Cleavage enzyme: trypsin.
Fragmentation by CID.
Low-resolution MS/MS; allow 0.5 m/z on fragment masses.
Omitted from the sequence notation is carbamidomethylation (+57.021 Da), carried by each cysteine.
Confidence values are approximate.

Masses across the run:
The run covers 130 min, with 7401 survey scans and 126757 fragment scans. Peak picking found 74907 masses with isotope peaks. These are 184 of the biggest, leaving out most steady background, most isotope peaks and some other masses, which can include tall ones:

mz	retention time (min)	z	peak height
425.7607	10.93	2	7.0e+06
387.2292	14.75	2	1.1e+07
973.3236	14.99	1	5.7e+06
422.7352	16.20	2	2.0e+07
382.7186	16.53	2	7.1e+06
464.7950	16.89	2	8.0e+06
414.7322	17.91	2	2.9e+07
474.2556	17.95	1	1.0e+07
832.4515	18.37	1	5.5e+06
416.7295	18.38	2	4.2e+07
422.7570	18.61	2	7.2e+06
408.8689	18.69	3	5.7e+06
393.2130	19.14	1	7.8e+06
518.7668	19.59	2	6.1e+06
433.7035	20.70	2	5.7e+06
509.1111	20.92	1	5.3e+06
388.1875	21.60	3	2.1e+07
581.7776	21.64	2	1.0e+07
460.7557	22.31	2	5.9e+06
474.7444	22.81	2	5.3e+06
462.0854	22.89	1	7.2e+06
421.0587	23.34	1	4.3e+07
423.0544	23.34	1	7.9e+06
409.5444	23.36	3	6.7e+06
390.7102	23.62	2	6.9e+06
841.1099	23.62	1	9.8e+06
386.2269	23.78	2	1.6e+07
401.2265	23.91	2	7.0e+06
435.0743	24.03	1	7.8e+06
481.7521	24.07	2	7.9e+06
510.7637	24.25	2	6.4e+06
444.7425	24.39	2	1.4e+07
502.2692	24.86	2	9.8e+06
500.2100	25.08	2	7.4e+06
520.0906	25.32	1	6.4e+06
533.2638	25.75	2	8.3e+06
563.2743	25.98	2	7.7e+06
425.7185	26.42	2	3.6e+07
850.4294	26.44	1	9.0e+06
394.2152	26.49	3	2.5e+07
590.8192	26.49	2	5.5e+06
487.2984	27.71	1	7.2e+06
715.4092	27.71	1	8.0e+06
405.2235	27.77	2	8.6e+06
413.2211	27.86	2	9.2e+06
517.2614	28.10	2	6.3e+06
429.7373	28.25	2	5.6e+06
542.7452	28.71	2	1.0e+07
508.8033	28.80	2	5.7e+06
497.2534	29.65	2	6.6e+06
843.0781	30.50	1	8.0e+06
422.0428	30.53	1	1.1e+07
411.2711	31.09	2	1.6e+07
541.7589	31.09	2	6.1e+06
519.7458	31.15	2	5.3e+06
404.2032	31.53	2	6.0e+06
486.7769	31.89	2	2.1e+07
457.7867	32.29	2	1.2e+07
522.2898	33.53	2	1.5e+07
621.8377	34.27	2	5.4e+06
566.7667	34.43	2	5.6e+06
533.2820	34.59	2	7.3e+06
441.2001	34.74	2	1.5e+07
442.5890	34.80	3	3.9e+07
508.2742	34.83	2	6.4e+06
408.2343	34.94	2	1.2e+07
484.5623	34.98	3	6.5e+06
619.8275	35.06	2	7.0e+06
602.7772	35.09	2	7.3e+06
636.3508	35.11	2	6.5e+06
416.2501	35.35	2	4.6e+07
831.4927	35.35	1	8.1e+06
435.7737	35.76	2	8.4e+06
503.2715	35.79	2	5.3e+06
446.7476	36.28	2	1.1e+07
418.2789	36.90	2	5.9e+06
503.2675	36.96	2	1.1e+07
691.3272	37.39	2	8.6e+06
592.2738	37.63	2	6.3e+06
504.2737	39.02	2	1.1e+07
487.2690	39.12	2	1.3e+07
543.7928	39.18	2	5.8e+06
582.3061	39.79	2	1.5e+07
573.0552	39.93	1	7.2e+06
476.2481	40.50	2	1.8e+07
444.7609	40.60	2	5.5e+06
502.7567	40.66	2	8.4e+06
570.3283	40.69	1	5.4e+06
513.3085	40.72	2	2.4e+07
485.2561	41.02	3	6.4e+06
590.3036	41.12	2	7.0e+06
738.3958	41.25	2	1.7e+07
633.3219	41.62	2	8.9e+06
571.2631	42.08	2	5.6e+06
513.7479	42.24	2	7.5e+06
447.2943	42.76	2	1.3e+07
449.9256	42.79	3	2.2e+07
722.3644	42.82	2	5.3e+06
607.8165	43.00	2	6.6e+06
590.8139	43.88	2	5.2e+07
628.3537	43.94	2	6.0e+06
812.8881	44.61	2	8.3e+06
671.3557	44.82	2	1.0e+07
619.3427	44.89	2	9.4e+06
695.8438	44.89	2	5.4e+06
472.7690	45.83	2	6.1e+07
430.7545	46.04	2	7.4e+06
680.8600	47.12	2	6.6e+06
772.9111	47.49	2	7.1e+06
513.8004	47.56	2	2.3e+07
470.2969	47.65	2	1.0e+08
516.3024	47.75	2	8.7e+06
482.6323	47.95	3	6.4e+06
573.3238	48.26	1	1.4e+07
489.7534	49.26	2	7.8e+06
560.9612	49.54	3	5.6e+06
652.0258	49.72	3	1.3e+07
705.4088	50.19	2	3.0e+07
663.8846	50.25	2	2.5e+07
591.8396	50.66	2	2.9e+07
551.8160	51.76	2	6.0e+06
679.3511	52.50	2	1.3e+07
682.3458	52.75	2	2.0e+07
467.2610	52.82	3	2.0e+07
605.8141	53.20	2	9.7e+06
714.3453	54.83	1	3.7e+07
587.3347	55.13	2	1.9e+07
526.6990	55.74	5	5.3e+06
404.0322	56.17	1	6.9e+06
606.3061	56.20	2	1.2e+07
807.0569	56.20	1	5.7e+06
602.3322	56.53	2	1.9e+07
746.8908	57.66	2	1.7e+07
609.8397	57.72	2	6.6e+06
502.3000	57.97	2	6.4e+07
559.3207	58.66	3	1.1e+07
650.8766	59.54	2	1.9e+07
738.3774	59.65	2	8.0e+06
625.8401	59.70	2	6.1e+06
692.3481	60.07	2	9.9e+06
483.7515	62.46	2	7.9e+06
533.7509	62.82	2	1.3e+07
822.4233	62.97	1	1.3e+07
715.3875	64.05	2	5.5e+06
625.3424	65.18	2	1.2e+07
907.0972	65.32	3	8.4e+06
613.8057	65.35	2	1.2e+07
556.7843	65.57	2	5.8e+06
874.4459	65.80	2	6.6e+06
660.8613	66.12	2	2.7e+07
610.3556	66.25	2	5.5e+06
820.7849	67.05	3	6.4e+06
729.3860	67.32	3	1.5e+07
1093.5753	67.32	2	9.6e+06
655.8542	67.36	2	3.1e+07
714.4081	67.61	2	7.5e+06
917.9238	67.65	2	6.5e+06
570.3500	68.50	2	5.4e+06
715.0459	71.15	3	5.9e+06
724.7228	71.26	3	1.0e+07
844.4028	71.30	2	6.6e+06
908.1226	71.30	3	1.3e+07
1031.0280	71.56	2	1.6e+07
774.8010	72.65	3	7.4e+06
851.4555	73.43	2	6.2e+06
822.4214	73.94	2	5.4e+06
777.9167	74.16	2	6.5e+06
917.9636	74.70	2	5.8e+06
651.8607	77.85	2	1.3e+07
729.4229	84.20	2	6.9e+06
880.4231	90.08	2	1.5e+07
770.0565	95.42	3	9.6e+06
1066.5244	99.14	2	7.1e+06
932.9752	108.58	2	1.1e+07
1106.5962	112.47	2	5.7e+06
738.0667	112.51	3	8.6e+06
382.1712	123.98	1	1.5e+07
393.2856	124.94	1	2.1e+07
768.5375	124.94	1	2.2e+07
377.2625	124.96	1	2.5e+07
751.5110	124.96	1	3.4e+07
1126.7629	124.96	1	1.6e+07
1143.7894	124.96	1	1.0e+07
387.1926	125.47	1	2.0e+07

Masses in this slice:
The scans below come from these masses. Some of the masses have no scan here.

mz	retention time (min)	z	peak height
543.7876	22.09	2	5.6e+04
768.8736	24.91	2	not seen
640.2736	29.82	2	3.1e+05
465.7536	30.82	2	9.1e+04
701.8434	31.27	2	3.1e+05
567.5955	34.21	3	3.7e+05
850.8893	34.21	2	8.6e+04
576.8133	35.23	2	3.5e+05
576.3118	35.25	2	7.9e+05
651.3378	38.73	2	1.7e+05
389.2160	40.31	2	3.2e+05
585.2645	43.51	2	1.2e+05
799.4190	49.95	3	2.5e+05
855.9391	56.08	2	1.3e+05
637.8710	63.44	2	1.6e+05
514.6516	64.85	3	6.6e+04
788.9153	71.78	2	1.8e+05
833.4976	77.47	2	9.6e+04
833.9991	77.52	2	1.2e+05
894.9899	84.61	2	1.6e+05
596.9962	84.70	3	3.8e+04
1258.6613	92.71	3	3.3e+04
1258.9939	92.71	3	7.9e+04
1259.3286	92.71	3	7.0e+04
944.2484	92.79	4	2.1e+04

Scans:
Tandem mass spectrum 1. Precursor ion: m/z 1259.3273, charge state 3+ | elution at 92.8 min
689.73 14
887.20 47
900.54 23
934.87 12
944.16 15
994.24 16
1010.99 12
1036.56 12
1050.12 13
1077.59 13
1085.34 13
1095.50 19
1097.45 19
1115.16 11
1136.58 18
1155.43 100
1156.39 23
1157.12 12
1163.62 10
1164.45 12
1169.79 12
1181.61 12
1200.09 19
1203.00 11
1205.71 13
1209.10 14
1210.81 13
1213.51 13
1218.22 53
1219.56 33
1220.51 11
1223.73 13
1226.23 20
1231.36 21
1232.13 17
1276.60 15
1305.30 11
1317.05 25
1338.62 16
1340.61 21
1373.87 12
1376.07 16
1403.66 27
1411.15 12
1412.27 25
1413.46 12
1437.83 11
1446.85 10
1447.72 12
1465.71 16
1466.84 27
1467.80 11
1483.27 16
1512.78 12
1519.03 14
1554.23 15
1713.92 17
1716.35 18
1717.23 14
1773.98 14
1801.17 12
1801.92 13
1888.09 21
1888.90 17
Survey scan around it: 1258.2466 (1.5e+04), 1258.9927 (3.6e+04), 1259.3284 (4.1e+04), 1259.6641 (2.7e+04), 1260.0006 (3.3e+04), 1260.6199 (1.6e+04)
Annotation: 1155.43 y23++, 887.20 y18++, 1219.56 y24++, 900.54 y8, 1340.61 y26++, 1888.09 b20, 1095.50 b13, 1716.35 y35++, 1888.90 b20 13C, 1465.71 b16, 1483.27 y30++, 994.24 y20++, 1376.07 y27++, 1077.59 b13-H2O, 1210.81 y24-H2O++, 1373.87 b30++, 1801.17 b38++, 1447.72 b16-H2O or y29++, 1115.16 b23++
Top hit: ASANPLDAAAAAAELKPLLVN(deam)PEGSGSGGDEPVVFGLLR with an M+1 precursor
Certainty: 50%
Lower-ranked matches: ASANPLDAAAAAAELKPLLVNPEGSGSGGDEPVVFGLLR with an M+2 precursor, 35%; ASAN(deam)PLDAAAAAAELKPLLVNPEGSGSGGDEPVVFGLLR with an M+1 precursor, 5%
Either deamidation, or the instrument picked a heavier isotope.

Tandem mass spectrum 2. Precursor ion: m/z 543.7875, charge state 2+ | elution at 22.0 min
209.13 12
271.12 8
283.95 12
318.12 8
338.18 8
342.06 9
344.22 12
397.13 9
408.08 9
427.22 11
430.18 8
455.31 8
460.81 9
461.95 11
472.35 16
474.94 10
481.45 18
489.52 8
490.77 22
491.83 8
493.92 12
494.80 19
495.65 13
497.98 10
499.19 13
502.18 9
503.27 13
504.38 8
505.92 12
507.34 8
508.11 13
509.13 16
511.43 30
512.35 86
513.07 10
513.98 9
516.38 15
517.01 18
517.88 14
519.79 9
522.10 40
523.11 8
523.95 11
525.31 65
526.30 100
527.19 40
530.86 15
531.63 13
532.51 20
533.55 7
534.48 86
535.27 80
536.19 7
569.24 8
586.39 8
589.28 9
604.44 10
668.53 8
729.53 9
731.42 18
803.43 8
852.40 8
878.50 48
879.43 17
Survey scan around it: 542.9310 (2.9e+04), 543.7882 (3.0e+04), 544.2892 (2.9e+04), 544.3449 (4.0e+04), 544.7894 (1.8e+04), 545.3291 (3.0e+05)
Annotation: 534.48 precursor-H2O++, 878.50 y9, 532.51 y5, 731.42 y8, 879.43 y9 13C, 209.13 b2, 427.22 b4, 589.28 y6, 338.18 b3-H2O, 533.55 y5 13C
Top hit: HAFAAGNLASK
Certainty: 99%

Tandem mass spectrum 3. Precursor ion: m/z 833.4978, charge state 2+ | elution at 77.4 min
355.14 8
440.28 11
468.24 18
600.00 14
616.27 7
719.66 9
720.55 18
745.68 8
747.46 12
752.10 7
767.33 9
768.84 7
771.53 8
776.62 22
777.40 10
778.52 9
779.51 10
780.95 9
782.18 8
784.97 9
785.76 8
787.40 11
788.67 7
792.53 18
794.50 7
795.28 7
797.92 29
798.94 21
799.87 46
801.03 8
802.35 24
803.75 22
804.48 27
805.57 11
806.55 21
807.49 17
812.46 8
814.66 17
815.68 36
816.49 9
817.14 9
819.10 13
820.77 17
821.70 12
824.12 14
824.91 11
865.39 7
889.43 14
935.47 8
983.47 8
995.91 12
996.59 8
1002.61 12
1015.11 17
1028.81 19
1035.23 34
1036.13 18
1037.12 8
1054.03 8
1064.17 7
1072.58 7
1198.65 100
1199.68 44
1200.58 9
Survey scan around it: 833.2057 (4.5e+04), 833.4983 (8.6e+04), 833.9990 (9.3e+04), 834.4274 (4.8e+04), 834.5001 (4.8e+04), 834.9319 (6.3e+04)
Annotation: 1198.65 y12, 1199.68 y12 13C, 802.35 y8, 720.55 y15++, 468.24 b5, 889.43 y9, 600.00 y12++, 1002.61 y10, 440.28 a5, 355.14 b4, 616.27 y6
Top hit: LLAGLPVLSGEGGLTLR
Certainty: 99%

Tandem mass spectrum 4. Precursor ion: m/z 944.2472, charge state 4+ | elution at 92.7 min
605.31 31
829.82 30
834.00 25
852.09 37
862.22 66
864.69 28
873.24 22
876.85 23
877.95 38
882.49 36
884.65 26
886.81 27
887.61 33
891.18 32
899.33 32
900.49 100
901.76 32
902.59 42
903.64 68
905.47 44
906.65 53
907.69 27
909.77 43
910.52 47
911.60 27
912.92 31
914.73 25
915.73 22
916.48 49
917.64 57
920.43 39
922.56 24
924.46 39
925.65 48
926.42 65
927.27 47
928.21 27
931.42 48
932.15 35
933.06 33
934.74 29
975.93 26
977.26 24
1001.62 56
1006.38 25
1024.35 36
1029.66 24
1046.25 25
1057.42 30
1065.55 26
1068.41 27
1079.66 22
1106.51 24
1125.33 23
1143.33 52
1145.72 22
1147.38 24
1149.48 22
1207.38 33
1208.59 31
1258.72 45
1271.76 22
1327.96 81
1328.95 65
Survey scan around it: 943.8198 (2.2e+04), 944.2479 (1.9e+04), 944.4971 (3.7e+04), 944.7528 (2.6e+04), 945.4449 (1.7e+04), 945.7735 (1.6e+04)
Annotation: 900.49 y8, 917.64 y27+++, 1001.62 b21++, 1143.33 b24++, 1258.72 y12 or b27++, 882.49 b10 or y8-H2O, 1024.35 b12, 605.31 y5, 1029.66 y9
Top hit: ASANPLDAAAAAAELKPLLVNPEGSGSGGDEPVVFGLLR
Certainty: 60%

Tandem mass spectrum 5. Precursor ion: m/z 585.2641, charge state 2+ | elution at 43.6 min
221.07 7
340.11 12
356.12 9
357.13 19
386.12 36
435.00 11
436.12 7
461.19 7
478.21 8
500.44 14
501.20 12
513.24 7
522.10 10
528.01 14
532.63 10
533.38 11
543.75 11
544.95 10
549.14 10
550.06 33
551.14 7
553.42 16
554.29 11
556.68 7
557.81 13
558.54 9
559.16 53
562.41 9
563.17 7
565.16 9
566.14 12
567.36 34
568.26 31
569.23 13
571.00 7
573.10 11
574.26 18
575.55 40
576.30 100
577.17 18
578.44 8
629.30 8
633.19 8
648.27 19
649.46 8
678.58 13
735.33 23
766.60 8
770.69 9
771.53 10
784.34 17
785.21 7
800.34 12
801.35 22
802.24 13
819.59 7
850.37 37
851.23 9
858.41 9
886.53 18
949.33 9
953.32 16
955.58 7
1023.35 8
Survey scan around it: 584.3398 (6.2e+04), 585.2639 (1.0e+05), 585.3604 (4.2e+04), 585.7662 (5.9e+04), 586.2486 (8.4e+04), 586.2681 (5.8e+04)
Annotation: 576.30 precursor-H2O++, 850.37 y7, 386.12 y3, 735.33 y6, 648.27 y5, 784.34 b7, 501.20 y4, 522.10 b5, 851.23 y7 13C, 949.33 y8, 649.46 y5 13C, 785.21 b7 13C, 221.07 b2
Top hit: YGVDSFDPNR
Certainty: 99%

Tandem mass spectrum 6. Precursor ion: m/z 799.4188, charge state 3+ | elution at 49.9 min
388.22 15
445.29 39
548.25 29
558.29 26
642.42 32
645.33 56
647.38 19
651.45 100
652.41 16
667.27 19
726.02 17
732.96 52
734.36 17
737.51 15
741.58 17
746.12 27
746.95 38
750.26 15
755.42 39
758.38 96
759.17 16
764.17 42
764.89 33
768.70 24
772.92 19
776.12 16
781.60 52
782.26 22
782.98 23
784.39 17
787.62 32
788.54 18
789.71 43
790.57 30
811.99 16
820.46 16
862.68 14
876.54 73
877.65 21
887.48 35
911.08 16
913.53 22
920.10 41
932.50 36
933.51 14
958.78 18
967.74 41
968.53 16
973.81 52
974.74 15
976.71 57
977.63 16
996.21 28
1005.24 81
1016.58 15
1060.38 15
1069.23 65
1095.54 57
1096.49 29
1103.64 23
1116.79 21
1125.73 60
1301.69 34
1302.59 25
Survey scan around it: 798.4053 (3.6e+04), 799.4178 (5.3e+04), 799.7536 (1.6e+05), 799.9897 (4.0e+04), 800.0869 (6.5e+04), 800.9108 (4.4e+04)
Annotation: 651.45 y12++, 758.38 y7, 1005.24 b18++, 876.54 b15++, 1069.23 b19++, 1125.73 b20++, 976.71 b17++, 1095.54 b9, 645.33 y6, 732.96 y13++, 920.10 b16++, 755.42 b13++, 445.29 y4, 932.50 b8, 887.48 y8, 1301.69 y12, 548.25 b9++, 1096.49 b9 13C, 996.21 b18-H2O++, 558.29 y5, 1302.59 y12 13C, 1103.64 y10, 1116.79 b20-H2O++, 647.38 b11++, 911.08 b16-H2O++, 1016.58 y9, 388.22 y3, 933.51 b8 13C
Top hit: LVQHQPTQYPTSEELSIGQIK
Certainty: 99%

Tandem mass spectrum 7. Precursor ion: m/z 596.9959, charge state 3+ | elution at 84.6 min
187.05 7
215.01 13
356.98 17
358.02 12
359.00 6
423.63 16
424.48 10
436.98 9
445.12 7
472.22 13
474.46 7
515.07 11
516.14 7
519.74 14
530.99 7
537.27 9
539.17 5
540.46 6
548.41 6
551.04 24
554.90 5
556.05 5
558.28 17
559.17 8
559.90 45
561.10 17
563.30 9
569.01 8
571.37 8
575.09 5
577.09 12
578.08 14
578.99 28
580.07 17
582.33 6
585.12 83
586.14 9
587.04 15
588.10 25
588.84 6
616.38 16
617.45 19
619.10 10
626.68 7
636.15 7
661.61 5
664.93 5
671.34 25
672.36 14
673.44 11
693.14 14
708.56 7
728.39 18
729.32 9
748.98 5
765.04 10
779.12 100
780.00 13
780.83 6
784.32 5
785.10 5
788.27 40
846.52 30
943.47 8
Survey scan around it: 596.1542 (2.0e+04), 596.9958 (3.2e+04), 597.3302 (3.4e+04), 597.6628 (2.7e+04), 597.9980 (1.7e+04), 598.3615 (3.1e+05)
Annotation: 779.12 y14-H2O++, 559.90 y10++, 788.27 y14++, 846.52 y7, 671.34 b6, 728.39 b7, 558.28 b5, 616.38 y11++, 672.36 b6 13C, 472.22 b9++, 215.01 b2, 765.04 b14++, 537.27 y4, 729.32 b7 13C, 943.47 b9, 559.17 b5 13C, 445.12 b4, 474.46 y8++, 187.05 a2, 708.56 b13++
Top hit: DVTELIGNTPLVYLNK
Certainty: 99%

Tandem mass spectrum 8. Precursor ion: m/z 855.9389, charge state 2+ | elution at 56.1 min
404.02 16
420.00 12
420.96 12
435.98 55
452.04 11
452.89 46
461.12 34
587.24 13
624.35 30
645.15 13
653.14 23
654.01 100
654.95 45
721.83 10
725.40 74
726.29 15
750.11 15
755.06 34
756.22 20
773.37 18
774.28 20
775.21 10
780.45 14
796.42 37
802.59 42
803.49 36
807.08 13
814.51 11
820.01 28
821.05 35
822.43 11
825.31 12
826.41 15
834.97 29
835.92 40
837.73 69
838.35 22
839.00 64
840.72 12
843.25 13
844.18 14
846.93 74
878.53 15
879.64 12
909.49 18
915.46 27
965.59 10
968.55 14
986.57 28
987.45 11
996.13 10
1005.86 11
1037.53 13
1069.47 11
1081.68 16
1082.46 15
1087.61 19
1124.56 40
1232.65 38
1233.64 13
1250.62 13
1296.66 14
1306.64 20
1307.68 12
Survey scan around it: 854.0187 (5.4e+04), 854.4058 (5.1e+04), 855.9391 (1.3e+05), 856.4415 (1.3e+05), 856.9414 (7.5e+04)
Annotation: 846.93 precursor-H2O++, 725.40 y6, 802.59 b8, 1124.56 y10, 1232.65 b12-H2O, 796.42 y7, 461.12 y4, 755.06 y14++, 624.35 y5, 986.57 b10, 915.46 b9, 1087.61 b11, 909.49 y8, 726.29 y6 13C, 968.55 b10-H2O, 1296.66 y12, 1250.62 b12, 1037.53 y9, 587.24 b6, 987.45 b10 13C
Top hit: AMIVTASQLATYDQAK
Certainty: 99%

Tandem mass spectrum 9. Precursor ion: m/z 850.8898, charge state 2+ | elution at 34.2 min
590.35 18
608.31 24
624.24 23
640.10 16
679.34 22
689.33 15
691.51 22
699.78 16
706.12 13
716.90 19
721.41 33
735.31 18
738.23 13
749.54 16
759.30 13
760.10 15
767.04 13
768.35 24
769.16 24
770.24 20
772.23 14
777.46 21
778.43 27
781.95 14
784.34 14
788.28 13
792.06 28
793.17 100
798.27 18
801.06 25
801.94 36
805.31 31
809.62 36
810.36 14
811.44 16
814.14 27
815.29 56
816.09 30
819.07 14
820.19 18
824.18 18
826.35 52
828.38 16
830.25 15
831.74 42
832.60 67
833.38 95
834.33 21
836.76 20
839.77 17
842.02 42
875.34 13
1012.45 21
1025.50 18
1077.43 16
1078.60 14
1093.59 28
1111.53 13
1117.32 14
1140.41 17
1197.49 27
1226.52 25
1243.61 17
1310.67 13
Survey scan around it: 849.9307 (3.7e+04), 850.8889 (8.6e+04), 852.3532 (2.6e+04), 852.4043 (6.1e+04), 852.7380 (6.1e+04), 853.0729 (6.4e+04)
Annotation: 826.35 y7, 842.02 precursor-H2O++, 721.41 y13++, 1197.49 y11, 1226.52 b11, 1012.45 b9, 1025.50 y9, 590.35 y5, 1140.41 y10, 689.33 y6, 1111.53 b10, 1310.67 y12, 875.34 b8
Top hit: VCMLGDAQHVDQAEK
Certainty: 99%

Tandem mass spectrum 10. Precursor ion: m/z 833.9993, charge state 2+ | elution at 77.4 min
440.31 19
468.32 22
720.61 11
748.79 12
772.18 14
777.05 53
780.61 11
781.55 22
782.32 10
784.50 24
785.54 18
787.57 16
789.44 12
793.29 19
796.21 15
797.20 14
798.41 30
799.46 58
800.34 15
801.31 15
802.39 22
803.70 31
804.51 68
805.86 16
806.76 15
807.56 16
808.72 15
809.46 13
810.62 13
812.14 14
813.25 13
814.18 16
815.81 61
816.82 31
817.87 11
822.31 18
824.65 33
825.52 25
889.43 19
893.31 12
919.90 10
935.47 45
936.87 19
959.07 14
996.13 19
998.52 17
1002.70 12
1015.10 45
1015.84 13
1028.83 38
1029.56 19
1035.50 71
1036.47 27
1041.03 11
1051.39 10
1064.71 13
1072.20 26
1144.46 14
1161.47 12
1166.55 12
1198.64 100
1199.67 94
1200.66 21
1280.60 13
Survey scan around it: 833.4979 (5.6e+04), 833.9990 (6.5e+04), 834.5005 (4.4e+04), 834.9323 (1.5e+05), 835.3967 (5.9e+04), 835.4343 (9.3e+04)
Annotation: 1198.64 y12, 1199.67 y12 13C, 777.05 y16++, 824.65 precursor-H2O++, 802.39 y8, 468.32 b5, 889.43 y9, 440.31 a5, 720.61 y15++
Top hit: LLAGLPVLSGEGGLTLR with an M+1 precursor
Certainty: 45%

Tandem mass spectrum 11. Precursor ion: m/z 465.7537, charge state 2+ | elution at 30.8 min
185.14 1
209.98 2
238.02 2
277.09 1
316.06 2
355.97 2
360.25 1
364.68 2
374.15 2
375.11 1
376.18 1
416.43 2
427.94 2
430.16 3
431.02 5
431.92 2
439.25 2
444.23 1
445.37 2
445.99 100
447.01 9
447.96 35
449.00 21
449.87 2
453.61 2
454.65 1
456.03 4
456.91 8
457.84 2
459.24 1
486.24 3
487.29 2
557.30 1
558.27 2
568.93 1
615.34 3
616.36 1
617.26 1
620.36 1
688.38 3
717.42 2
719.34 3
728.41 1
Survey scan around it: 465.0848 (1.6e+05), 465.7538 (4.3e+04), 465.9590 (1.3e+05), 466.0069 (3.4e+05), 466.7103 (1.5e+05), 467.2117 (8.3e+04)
Annotation: 456.91 precursor-H2O++, 615.34 y6, 364.68 y7++, 374.15 y3, 616.36 y6 13C
Top hit: SDIGALAQR
Certainty: 80%

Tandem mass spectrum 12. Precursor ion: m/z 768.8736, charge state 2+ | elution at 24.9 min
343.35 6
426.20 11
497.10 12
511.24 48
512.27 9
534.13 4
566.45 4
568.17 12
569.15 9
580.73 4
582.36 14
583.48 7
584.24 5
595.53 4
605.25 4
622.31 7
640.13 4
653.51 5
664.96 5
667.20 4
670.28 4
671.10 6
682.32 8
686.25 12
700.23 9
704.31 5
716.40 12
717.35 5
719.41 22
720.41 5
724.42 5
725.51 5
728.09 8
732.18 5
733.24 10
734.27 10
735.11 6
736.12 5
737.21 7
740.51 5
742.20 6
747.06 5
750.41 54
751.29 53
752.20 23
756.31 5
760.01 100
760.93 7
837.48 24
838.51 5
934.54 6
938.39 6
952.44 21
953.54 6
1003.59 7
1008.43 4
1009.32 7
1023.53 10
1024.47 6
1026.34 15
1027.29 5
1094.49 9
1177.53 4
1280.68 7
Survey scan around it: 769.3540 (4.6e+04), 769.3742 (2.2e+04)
Annotation: 760.01 precursor-H2O++, 750.41 y8, 511.24 y5, 837.48 y9, 952.44 y10, 1026.34 b11, 582.36 y6, 497.10 b5-NH3, 568.17 b6-NH3, 426.20 b4-NH3, 1023.53 y11, 700.23 b7, 1094.49 y12, 682.32 b7-H2O, 1009.32 b11-NH3, 583.48 y6 13C, 1280.68 y14, 1024.47 y11 13C, 938.39 b10-NH3, 953.54 y10 13C, 838.51 y9 13C, 1027.29 b11 13C, 1177.53 b13-NH3, 605.25 y13++, 1008.43 b11-H2O
Top hit: QQADAADSPAAPAPAR
Certainty: 99%

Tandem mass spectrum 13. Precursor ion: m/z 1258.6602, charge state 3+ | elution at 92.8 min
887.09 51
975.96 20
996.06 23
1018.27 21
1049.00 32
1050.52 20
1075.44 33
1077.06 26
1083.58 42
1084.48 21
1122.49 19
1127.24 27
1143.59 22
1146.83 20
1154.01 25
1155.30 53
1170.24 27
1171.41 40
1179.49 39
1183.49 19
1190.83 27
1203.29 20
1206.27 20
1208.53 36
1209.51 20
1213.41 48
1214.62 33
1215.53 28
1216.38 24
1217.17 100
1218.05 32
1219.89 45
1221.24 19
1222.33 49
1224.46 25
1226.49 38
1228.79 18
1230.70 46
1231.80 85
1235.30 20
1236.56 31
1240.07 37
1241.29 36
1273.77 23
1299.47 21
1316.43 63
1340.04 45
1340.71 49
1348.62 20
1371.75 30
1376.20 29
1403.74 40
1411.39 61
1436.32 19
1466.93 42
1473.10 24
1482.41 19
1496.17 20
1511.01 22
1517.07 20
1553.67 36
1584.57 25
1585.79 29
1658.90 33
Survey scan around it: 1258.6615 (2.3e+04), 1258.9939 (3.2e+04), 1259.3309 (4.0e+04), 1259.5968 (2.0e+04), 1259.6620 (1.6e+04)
Annotation: 1411.39 y28++, 1155.30 y23++, 1340.71 y26++, 1553.67 y32++, 1585.79 b34++, 1376.20 y27++, 1224.46 b14, 1143.59 b24++, 1050.52 y21++ or b22++, 1235.30 y38+++, 1206.27 b26-H2O++ or y37+++, 1482.41 y30++
Top hit: ASANPLDAAAAAAELKPLLVNPEGSGSGGDEPVVFGLLR
Certainty: 90%

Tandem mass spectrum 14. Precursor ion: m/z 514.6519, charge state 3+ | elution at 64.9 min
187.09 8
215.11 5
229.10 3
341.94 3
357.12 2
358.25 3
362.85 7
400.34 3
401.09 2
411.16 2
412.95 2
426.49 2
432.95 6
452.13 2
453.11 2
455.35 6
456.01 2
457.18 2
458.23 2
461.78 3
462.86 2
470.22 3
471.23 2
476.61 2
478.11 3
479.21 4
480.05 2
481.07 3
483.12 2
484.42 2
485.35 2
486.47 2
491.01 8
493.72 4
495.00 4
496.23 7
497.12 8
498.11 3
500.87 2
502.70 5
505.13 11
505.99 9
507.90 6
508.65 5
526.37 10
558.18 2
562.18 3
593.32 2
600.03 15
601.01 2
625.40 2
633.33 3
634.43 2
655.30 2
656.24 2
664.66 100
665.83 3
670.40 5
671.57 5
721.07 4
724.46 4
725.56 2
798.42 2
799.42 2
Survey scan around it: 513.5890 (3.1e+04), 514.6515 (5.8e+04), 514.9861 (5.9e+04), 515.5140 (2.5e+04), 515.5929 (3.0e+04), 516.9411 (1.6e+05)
Annotation: 664.66 y12++, 600.03 y11++, 526.37 y10++, 491.01 y9++, 187.09 a2, 455.35 y8++, 215.11 b2, 724.46 y6, 721.07 y13++, 562.18 b5, 633.33 b6, 725.56 y6 13C
Top hit: TLEFAAGKPLLLLR
Certainty: 99%

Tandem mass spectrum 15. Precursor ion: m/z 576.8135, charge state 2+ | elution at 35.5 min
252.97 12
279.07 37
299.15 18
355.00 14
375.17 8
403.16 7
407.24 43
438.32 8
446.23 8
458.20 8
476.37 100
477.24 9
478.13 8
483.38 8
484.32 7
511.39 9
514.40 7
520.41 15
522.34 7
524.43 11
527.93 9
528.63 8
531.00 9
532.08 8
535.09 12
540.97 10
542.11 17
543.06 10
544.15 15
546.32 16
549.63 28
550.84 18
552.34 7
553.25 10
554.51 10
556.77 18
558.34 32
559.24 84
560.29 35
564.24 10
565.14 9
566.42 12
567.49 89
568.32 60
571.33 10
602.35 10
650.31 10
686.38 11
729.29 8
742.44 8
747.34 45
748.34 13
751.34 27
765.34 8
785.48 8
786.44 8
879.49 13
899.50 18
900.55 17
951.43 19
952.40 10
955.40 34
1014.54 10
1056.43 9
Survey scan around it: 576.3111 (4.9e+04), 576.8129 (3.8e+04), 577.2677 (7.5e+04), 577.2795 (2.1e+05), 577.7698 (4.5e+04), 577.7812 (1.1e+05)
Annotation: 567.49 precursor-H2O++, 747.34 b7-H2O, 899.50 y8, 252.97 b2, 686.38 y6, 571.33 y5, 1014.54 y9, 564.24 b5-NH3, 438.32 a4, 765.34 b7, 785.48 y7, 458.20 y4
Top hit: HDNVDIAVIR with an M+1 precursor
Certainty: 99%

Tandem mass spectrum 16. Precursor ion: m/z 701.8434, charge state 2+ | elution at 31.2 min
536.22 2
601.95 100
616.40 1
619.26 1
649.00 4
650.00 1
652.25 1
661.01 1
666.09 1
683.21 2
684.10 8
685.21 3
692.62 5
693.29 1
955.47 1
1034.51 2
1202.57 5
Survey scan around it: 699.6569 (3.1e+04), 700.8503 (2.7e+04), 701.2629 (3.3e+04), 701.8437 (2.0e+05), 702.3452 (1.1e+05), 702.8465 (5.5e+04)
Annotation: 601.95 y12++, 1202.57 y12
Top hit: SIPASDQLDASGNK
Certainty: 60%

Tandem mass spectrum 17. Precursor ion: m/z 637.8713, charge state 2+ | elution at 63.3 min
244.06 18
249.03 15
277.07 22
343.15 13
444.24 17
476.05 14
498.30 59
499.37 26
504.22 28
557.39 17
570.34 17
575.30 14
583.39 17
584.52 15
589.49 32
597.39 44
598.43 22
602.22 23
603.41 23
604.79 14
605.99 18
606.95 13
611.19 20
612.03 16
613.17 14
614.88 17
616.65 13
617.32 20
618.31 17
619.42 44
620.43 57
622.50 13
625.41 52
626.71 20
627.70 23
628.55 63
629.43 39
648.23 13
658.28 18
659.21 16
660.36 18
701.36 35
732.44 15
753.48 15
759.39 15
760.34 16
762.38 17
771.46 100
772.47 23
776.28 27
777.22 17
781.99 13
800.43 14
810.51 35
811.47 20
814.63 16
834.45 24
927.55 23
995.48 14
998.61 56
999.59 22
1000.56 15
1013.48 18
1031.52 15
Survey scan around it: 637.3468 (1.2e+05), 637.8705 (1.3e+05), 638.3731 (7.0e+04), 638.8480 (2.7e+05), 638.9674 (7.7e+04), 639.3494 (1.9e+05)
Annotation: 771.46 y7, 628.55 precursor-H2O++, 998.61 y10, 504.22 b5, 927.55 y9, 772.47 y7 13C, 999.59 y10 13C, 277.07 b2, 617.32 b6, 658.28 y6, 1013.48 b10-H2O, 244.06 y2, 444.24 y4, 557.39 y5, 753.48 y7-H2O, 249.03 a2, 1031.52 b10, 343.15 y3
Top hit: FEAGVLTLTVPK
Certainty: 99%

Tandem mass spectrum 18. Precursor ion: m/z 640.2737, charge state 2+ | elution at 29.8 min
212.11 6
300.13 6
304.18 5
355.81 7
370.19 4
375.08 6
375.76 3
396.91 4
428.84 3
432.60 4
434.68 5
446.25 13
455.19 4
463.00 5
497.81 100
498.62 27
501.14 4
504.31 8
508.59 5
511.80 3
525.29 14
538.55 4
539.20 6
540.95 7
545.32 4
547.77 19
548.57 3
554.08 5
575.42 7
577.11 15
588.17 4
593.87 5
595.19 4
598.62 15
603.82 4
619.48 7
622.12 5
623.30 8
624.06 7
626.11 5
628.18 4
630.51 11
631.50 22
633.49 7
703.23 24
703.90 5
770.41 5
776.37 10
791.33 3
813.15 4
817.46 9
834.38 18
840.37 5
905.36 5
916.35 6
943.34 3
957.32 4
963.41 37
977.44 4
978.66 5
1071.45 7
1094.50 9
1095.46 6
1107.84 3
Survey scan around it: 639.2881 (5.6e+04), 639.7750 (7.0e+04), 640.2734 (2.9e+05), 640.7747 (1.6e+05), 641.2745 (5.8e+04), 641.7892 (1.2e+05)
Annotation: 963.41 y8, 703.23 y6, 631.50 precursor-H2O++, 547.77 y9++, 834.38 y7, 577.11 b5, 446.25 b4, 776.37 b7, 1094.50 y9, 817.46 y7-NH3, 504.31 y4, 1095.46 y9 13C, 300.13 b3-NH3, 375.08 y3, 304.18 y2, 905.36 b8
Top hit: NAMEMQAEAER
Certainty: 99%

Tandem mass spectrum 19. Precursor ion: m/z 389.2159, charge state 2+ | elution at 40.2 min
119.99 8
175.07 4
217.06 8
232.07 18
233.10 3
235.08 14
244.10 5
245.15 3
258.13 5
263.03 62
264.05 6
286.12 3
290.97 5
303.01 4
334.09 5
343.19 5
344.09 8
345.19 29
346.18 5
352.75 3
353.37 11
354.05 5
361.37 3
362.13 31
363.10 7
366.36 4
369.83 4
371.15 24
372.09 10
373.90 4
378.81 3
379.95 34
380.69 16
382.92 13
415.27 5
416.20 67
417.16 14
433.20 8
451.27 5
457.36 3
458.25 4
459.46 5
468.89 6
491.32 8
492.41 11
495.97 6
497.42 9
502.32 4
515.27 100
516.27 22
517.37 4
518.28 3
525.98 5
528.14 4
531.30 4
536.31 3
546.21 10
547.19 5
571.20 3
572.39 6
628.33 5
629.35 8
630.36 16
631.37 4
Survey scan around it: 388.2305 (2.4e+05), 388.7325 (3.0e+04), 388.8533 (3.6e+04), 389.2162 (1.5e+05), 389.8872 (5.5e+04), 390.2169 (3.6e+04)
Annotation: 515.27 y5, 416.20 y4, 263.03 b2, 379.95 precursor-H2O++, 362.13 b3, 345.19 y3, 516.27 y5 13C, 232.07 y2, 630.36 y6, 235.08 a2, 417.16 y4 13C, 546.21 b5, 433.20 b4, 344.09 b3-H2O, 363.10 b3 13C, 334.09 a3, 175.07 y1, 631.37 y6 13C, 528.14 b5-H2O
Top hit: FDVALGR
Certainty: 99%

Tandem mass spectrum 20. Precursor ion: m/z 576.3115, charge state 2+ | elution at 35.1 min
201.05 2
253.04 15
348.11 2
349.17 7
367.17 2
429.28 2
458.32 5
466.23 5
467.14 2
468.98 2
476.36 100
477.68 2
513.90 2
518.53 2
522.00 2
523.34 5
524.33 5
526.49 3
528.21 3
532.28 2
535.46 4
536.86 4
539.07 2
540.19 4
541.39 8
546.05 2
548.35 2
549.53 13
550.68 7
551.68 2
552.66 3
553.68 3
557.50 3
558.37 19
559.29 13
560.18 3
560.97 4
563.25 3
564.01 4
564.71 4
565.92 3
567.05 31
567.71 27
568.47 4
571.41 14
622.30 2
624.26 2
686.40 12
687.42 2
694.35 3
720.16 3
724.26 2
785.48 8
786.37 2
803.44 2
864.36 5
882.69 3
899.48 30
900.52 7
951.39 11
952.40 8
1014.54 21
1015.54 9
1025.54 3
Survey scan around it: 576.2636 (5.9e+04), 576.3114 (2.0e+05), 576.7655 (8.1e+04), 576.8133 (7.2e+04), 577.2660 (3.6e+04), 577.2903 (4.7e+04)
Annotation: 567.05 precursor-H2O++, 899.48 y8, 1014.54 y9, 253.04 b2, 571.41 y5, 686.40 y6, 1015.54 y9 13C, 785.48 y7, 900.52 y8 13C, 349.17 b3-H2O, 458.32 y4, 466.23 b4, 864.36 b8, 563.25 b5-H2O, 694.35 b6, 687.42 y6 13C, 367.17 b3, 786.37 y7 13C
Top hit: HDNVDIAVIR
Certainty: 99%

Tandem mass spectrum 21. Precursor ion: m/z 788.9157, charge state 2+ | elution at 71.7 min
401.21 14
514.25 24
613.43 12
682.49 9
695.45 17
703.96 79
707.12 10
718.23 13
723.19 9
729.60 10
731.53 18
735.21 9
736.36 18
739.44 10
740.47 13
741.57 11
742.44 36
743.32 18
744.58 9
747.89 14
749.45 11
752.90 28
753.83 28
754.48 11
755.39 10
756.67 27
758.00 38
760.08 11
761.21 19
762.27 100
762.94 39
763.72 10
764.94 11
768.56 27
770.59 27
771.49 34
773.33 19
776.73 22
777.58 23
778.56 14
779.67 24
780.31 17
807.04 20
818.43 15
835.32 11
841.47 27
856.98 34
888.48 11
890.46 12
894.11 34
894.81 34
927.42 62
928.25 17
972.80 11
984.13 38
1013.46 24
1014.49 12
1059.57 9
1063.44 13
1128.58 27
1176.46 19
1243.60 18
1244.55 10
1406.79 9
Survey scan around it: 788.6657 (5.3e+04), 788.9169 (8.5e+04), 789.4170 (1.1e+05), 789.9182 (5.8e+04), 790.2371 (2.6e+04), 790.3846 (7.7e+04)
Annotation: 703.96 y12++, 742.44 y6, 841.47 y7, 1128.58 y10, 514.25 y4, 1013.46 y9, 1176.46 b11, 1243.60 y11, 743.32 y6 13C, 401.21 y3, 1063.44 b10, 718.23 b7-H2O, 1014.49 y9 13C, 613.43 y5, 835.32 b8, 739.44 y13++, 1244.55 y11 13C, 1406.79 y12
Top hit: VAYDDGDVEVLLLR
Certainty: 99%

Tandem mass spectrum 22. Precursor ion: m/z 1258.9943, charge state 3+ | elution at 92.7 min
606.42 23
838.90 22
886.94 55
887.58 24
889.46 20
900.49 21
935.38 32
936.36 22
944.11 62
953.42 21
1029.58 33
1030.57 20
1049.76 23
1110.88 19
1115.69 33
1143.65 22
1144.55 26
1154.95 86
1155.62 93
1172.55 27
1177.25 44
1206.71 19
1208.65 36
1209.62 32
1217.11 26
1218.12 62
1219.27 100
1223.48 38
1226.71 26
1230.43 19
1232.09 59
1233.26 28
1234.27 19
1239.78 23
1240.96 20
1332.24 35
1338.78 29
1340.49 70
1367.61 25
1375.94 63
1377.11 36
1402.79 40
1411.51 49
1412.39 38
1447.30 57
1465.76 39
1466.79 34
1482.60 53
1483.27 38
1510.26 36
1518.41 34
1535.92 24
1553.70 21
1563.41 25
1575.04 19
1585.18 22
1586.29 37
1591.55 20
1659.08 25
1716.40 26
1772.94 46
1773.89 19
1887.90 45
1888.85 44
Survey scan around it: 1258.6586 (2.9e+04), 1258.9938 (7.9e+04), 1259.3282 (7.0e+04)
Annotation: 1155.62 y23++, 1340.49 y26++, 1447.30 y29++, 1482.60 y30++, 1411.51 y28++, 1772.94 y18, 1887.90 y19, 1888.85 y19 13C, 1402.79 y14, 1465.76 b16, 1586.29 b34++, 1518.41 y31++, 1466.79 b16 13C, 1029.58 y9, 1144.55 y10, 1716.40 y35++, 1143.65 b24++, 838.90 b18++ or y17++, 1553.70 y32++, 953.42 b11, 900.49 y8, 1030.57 y9 13C, 1773.89 y18 13C
Top hit: ASANPLDAAAAAAELKPLLVN(deam)PEGSGSGGDEPVVFGLLR
Certainty: 45%
Lower-ranked matches: ASANPLDAAAAAAELKPLLVNPEGSGSGGDEPVVFGLLR with an M+1 precursor, 35%
Either deamidation, or the instrument picked a heavier isotope.

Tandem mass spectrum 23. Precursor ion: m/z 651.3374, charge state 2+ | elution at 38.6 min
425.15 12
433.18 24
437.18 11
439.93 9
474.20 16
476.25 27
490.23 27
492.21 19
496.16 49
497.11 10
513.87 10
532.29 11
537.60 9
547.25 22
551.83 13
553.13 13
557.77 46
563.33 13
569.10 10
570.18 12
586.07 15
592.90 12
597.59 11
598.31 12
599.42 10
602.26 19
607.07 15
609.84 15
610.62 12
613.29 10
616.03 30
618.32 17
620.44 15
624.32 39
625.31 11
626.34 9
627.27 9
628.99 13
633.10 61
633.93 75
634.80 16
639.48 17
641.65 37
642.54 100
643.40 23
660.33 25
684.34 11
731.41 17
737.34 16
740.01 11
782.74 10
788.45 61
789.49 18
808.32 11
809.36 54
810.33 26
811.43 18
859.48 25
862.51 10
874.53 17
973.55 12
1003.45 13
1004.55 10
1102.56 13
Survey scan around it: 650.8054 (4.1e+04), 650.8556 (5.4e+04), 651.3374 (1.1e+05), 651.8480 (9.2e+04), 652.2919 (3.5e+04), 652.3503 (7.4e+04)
Annotation: 642.54 precursor-H2O++, 788.45 y8, 809.36 b9-NH3, 496.16 b5-H2O, 624.32 b7-H2O, 476.25 y4, 810.33 b9-NH3 13C, 660.33 y6, 859.48 y9, 547.25 y5, 789.49 y8 13C, 731.41 y7, 737.34 b8-H2O, 973.55 y10, 425.15 b4-H2O, 625.31 b7-H2O 13C
Top hit: EQANAGALATLDK
Certainty: 99%

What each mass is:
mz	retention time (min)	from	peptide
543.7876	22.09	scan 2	HAFAAGNLASK
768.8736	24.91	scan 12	QQADAADSPAAPAPAR
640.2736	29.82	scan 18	NAMEMQAEAER
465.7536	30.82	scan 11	SDIGALAQR (uncertain)
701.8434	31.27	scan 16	SIPASDQLDASGNK (uncertain)
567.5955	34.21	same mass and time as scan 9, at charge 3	VCMLGDAQHVDQAEK
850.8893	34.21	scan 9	VCMLGDAQHVDQAEK
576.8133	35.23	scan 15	HDNVDIAVIR with an M+1 precursor
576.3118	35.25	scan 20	HDNVDIAVIR
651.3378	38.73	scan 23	EQANAGALATLDK
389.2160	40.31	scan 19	FDVALGR
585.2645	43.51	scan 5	YGVDSFDPNR
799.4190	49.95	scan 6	LVQHQPTQYPTSEELSIGQIK
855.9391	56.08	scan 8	AMIVTASQLATYDQAK
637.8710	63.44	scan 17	FEAGVLTLTVPK
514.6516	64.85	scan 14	TLEFAAGKPLLLLR
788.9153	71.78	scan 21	VAYDDGDVEVLLLR
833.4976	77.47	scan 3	LLAGLPVLSGEGGLTLR
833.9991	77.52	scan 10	LLAGLPVLSGEGGLTLR with an M+1 precursor (only a guess)
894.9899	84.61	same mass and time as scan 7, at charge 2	DVTELIGNTPLVYLNK
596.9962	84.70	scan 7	DVTELIGNTPLVYLNK
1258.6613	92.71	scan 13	ASANPLDAAAAAAELKPLLVNPEGSGSGGDEPVVFGLLR
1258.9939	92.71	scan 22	ASANPLDAAAAAAELKPLLVN(deam)PEGSGSGGDEPVVFGLLR (only a guess)
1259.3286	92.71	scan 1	ASANPLDAAAAAAELKPLLVN(deam)PEGSGSGGDEPVVFGLLR with an M+1 precursor (uncertain)
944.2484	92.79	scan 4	ASANPLDAAAAAAELKPLLVNPEGSGSGGDEPVVFGLLR (uncertain)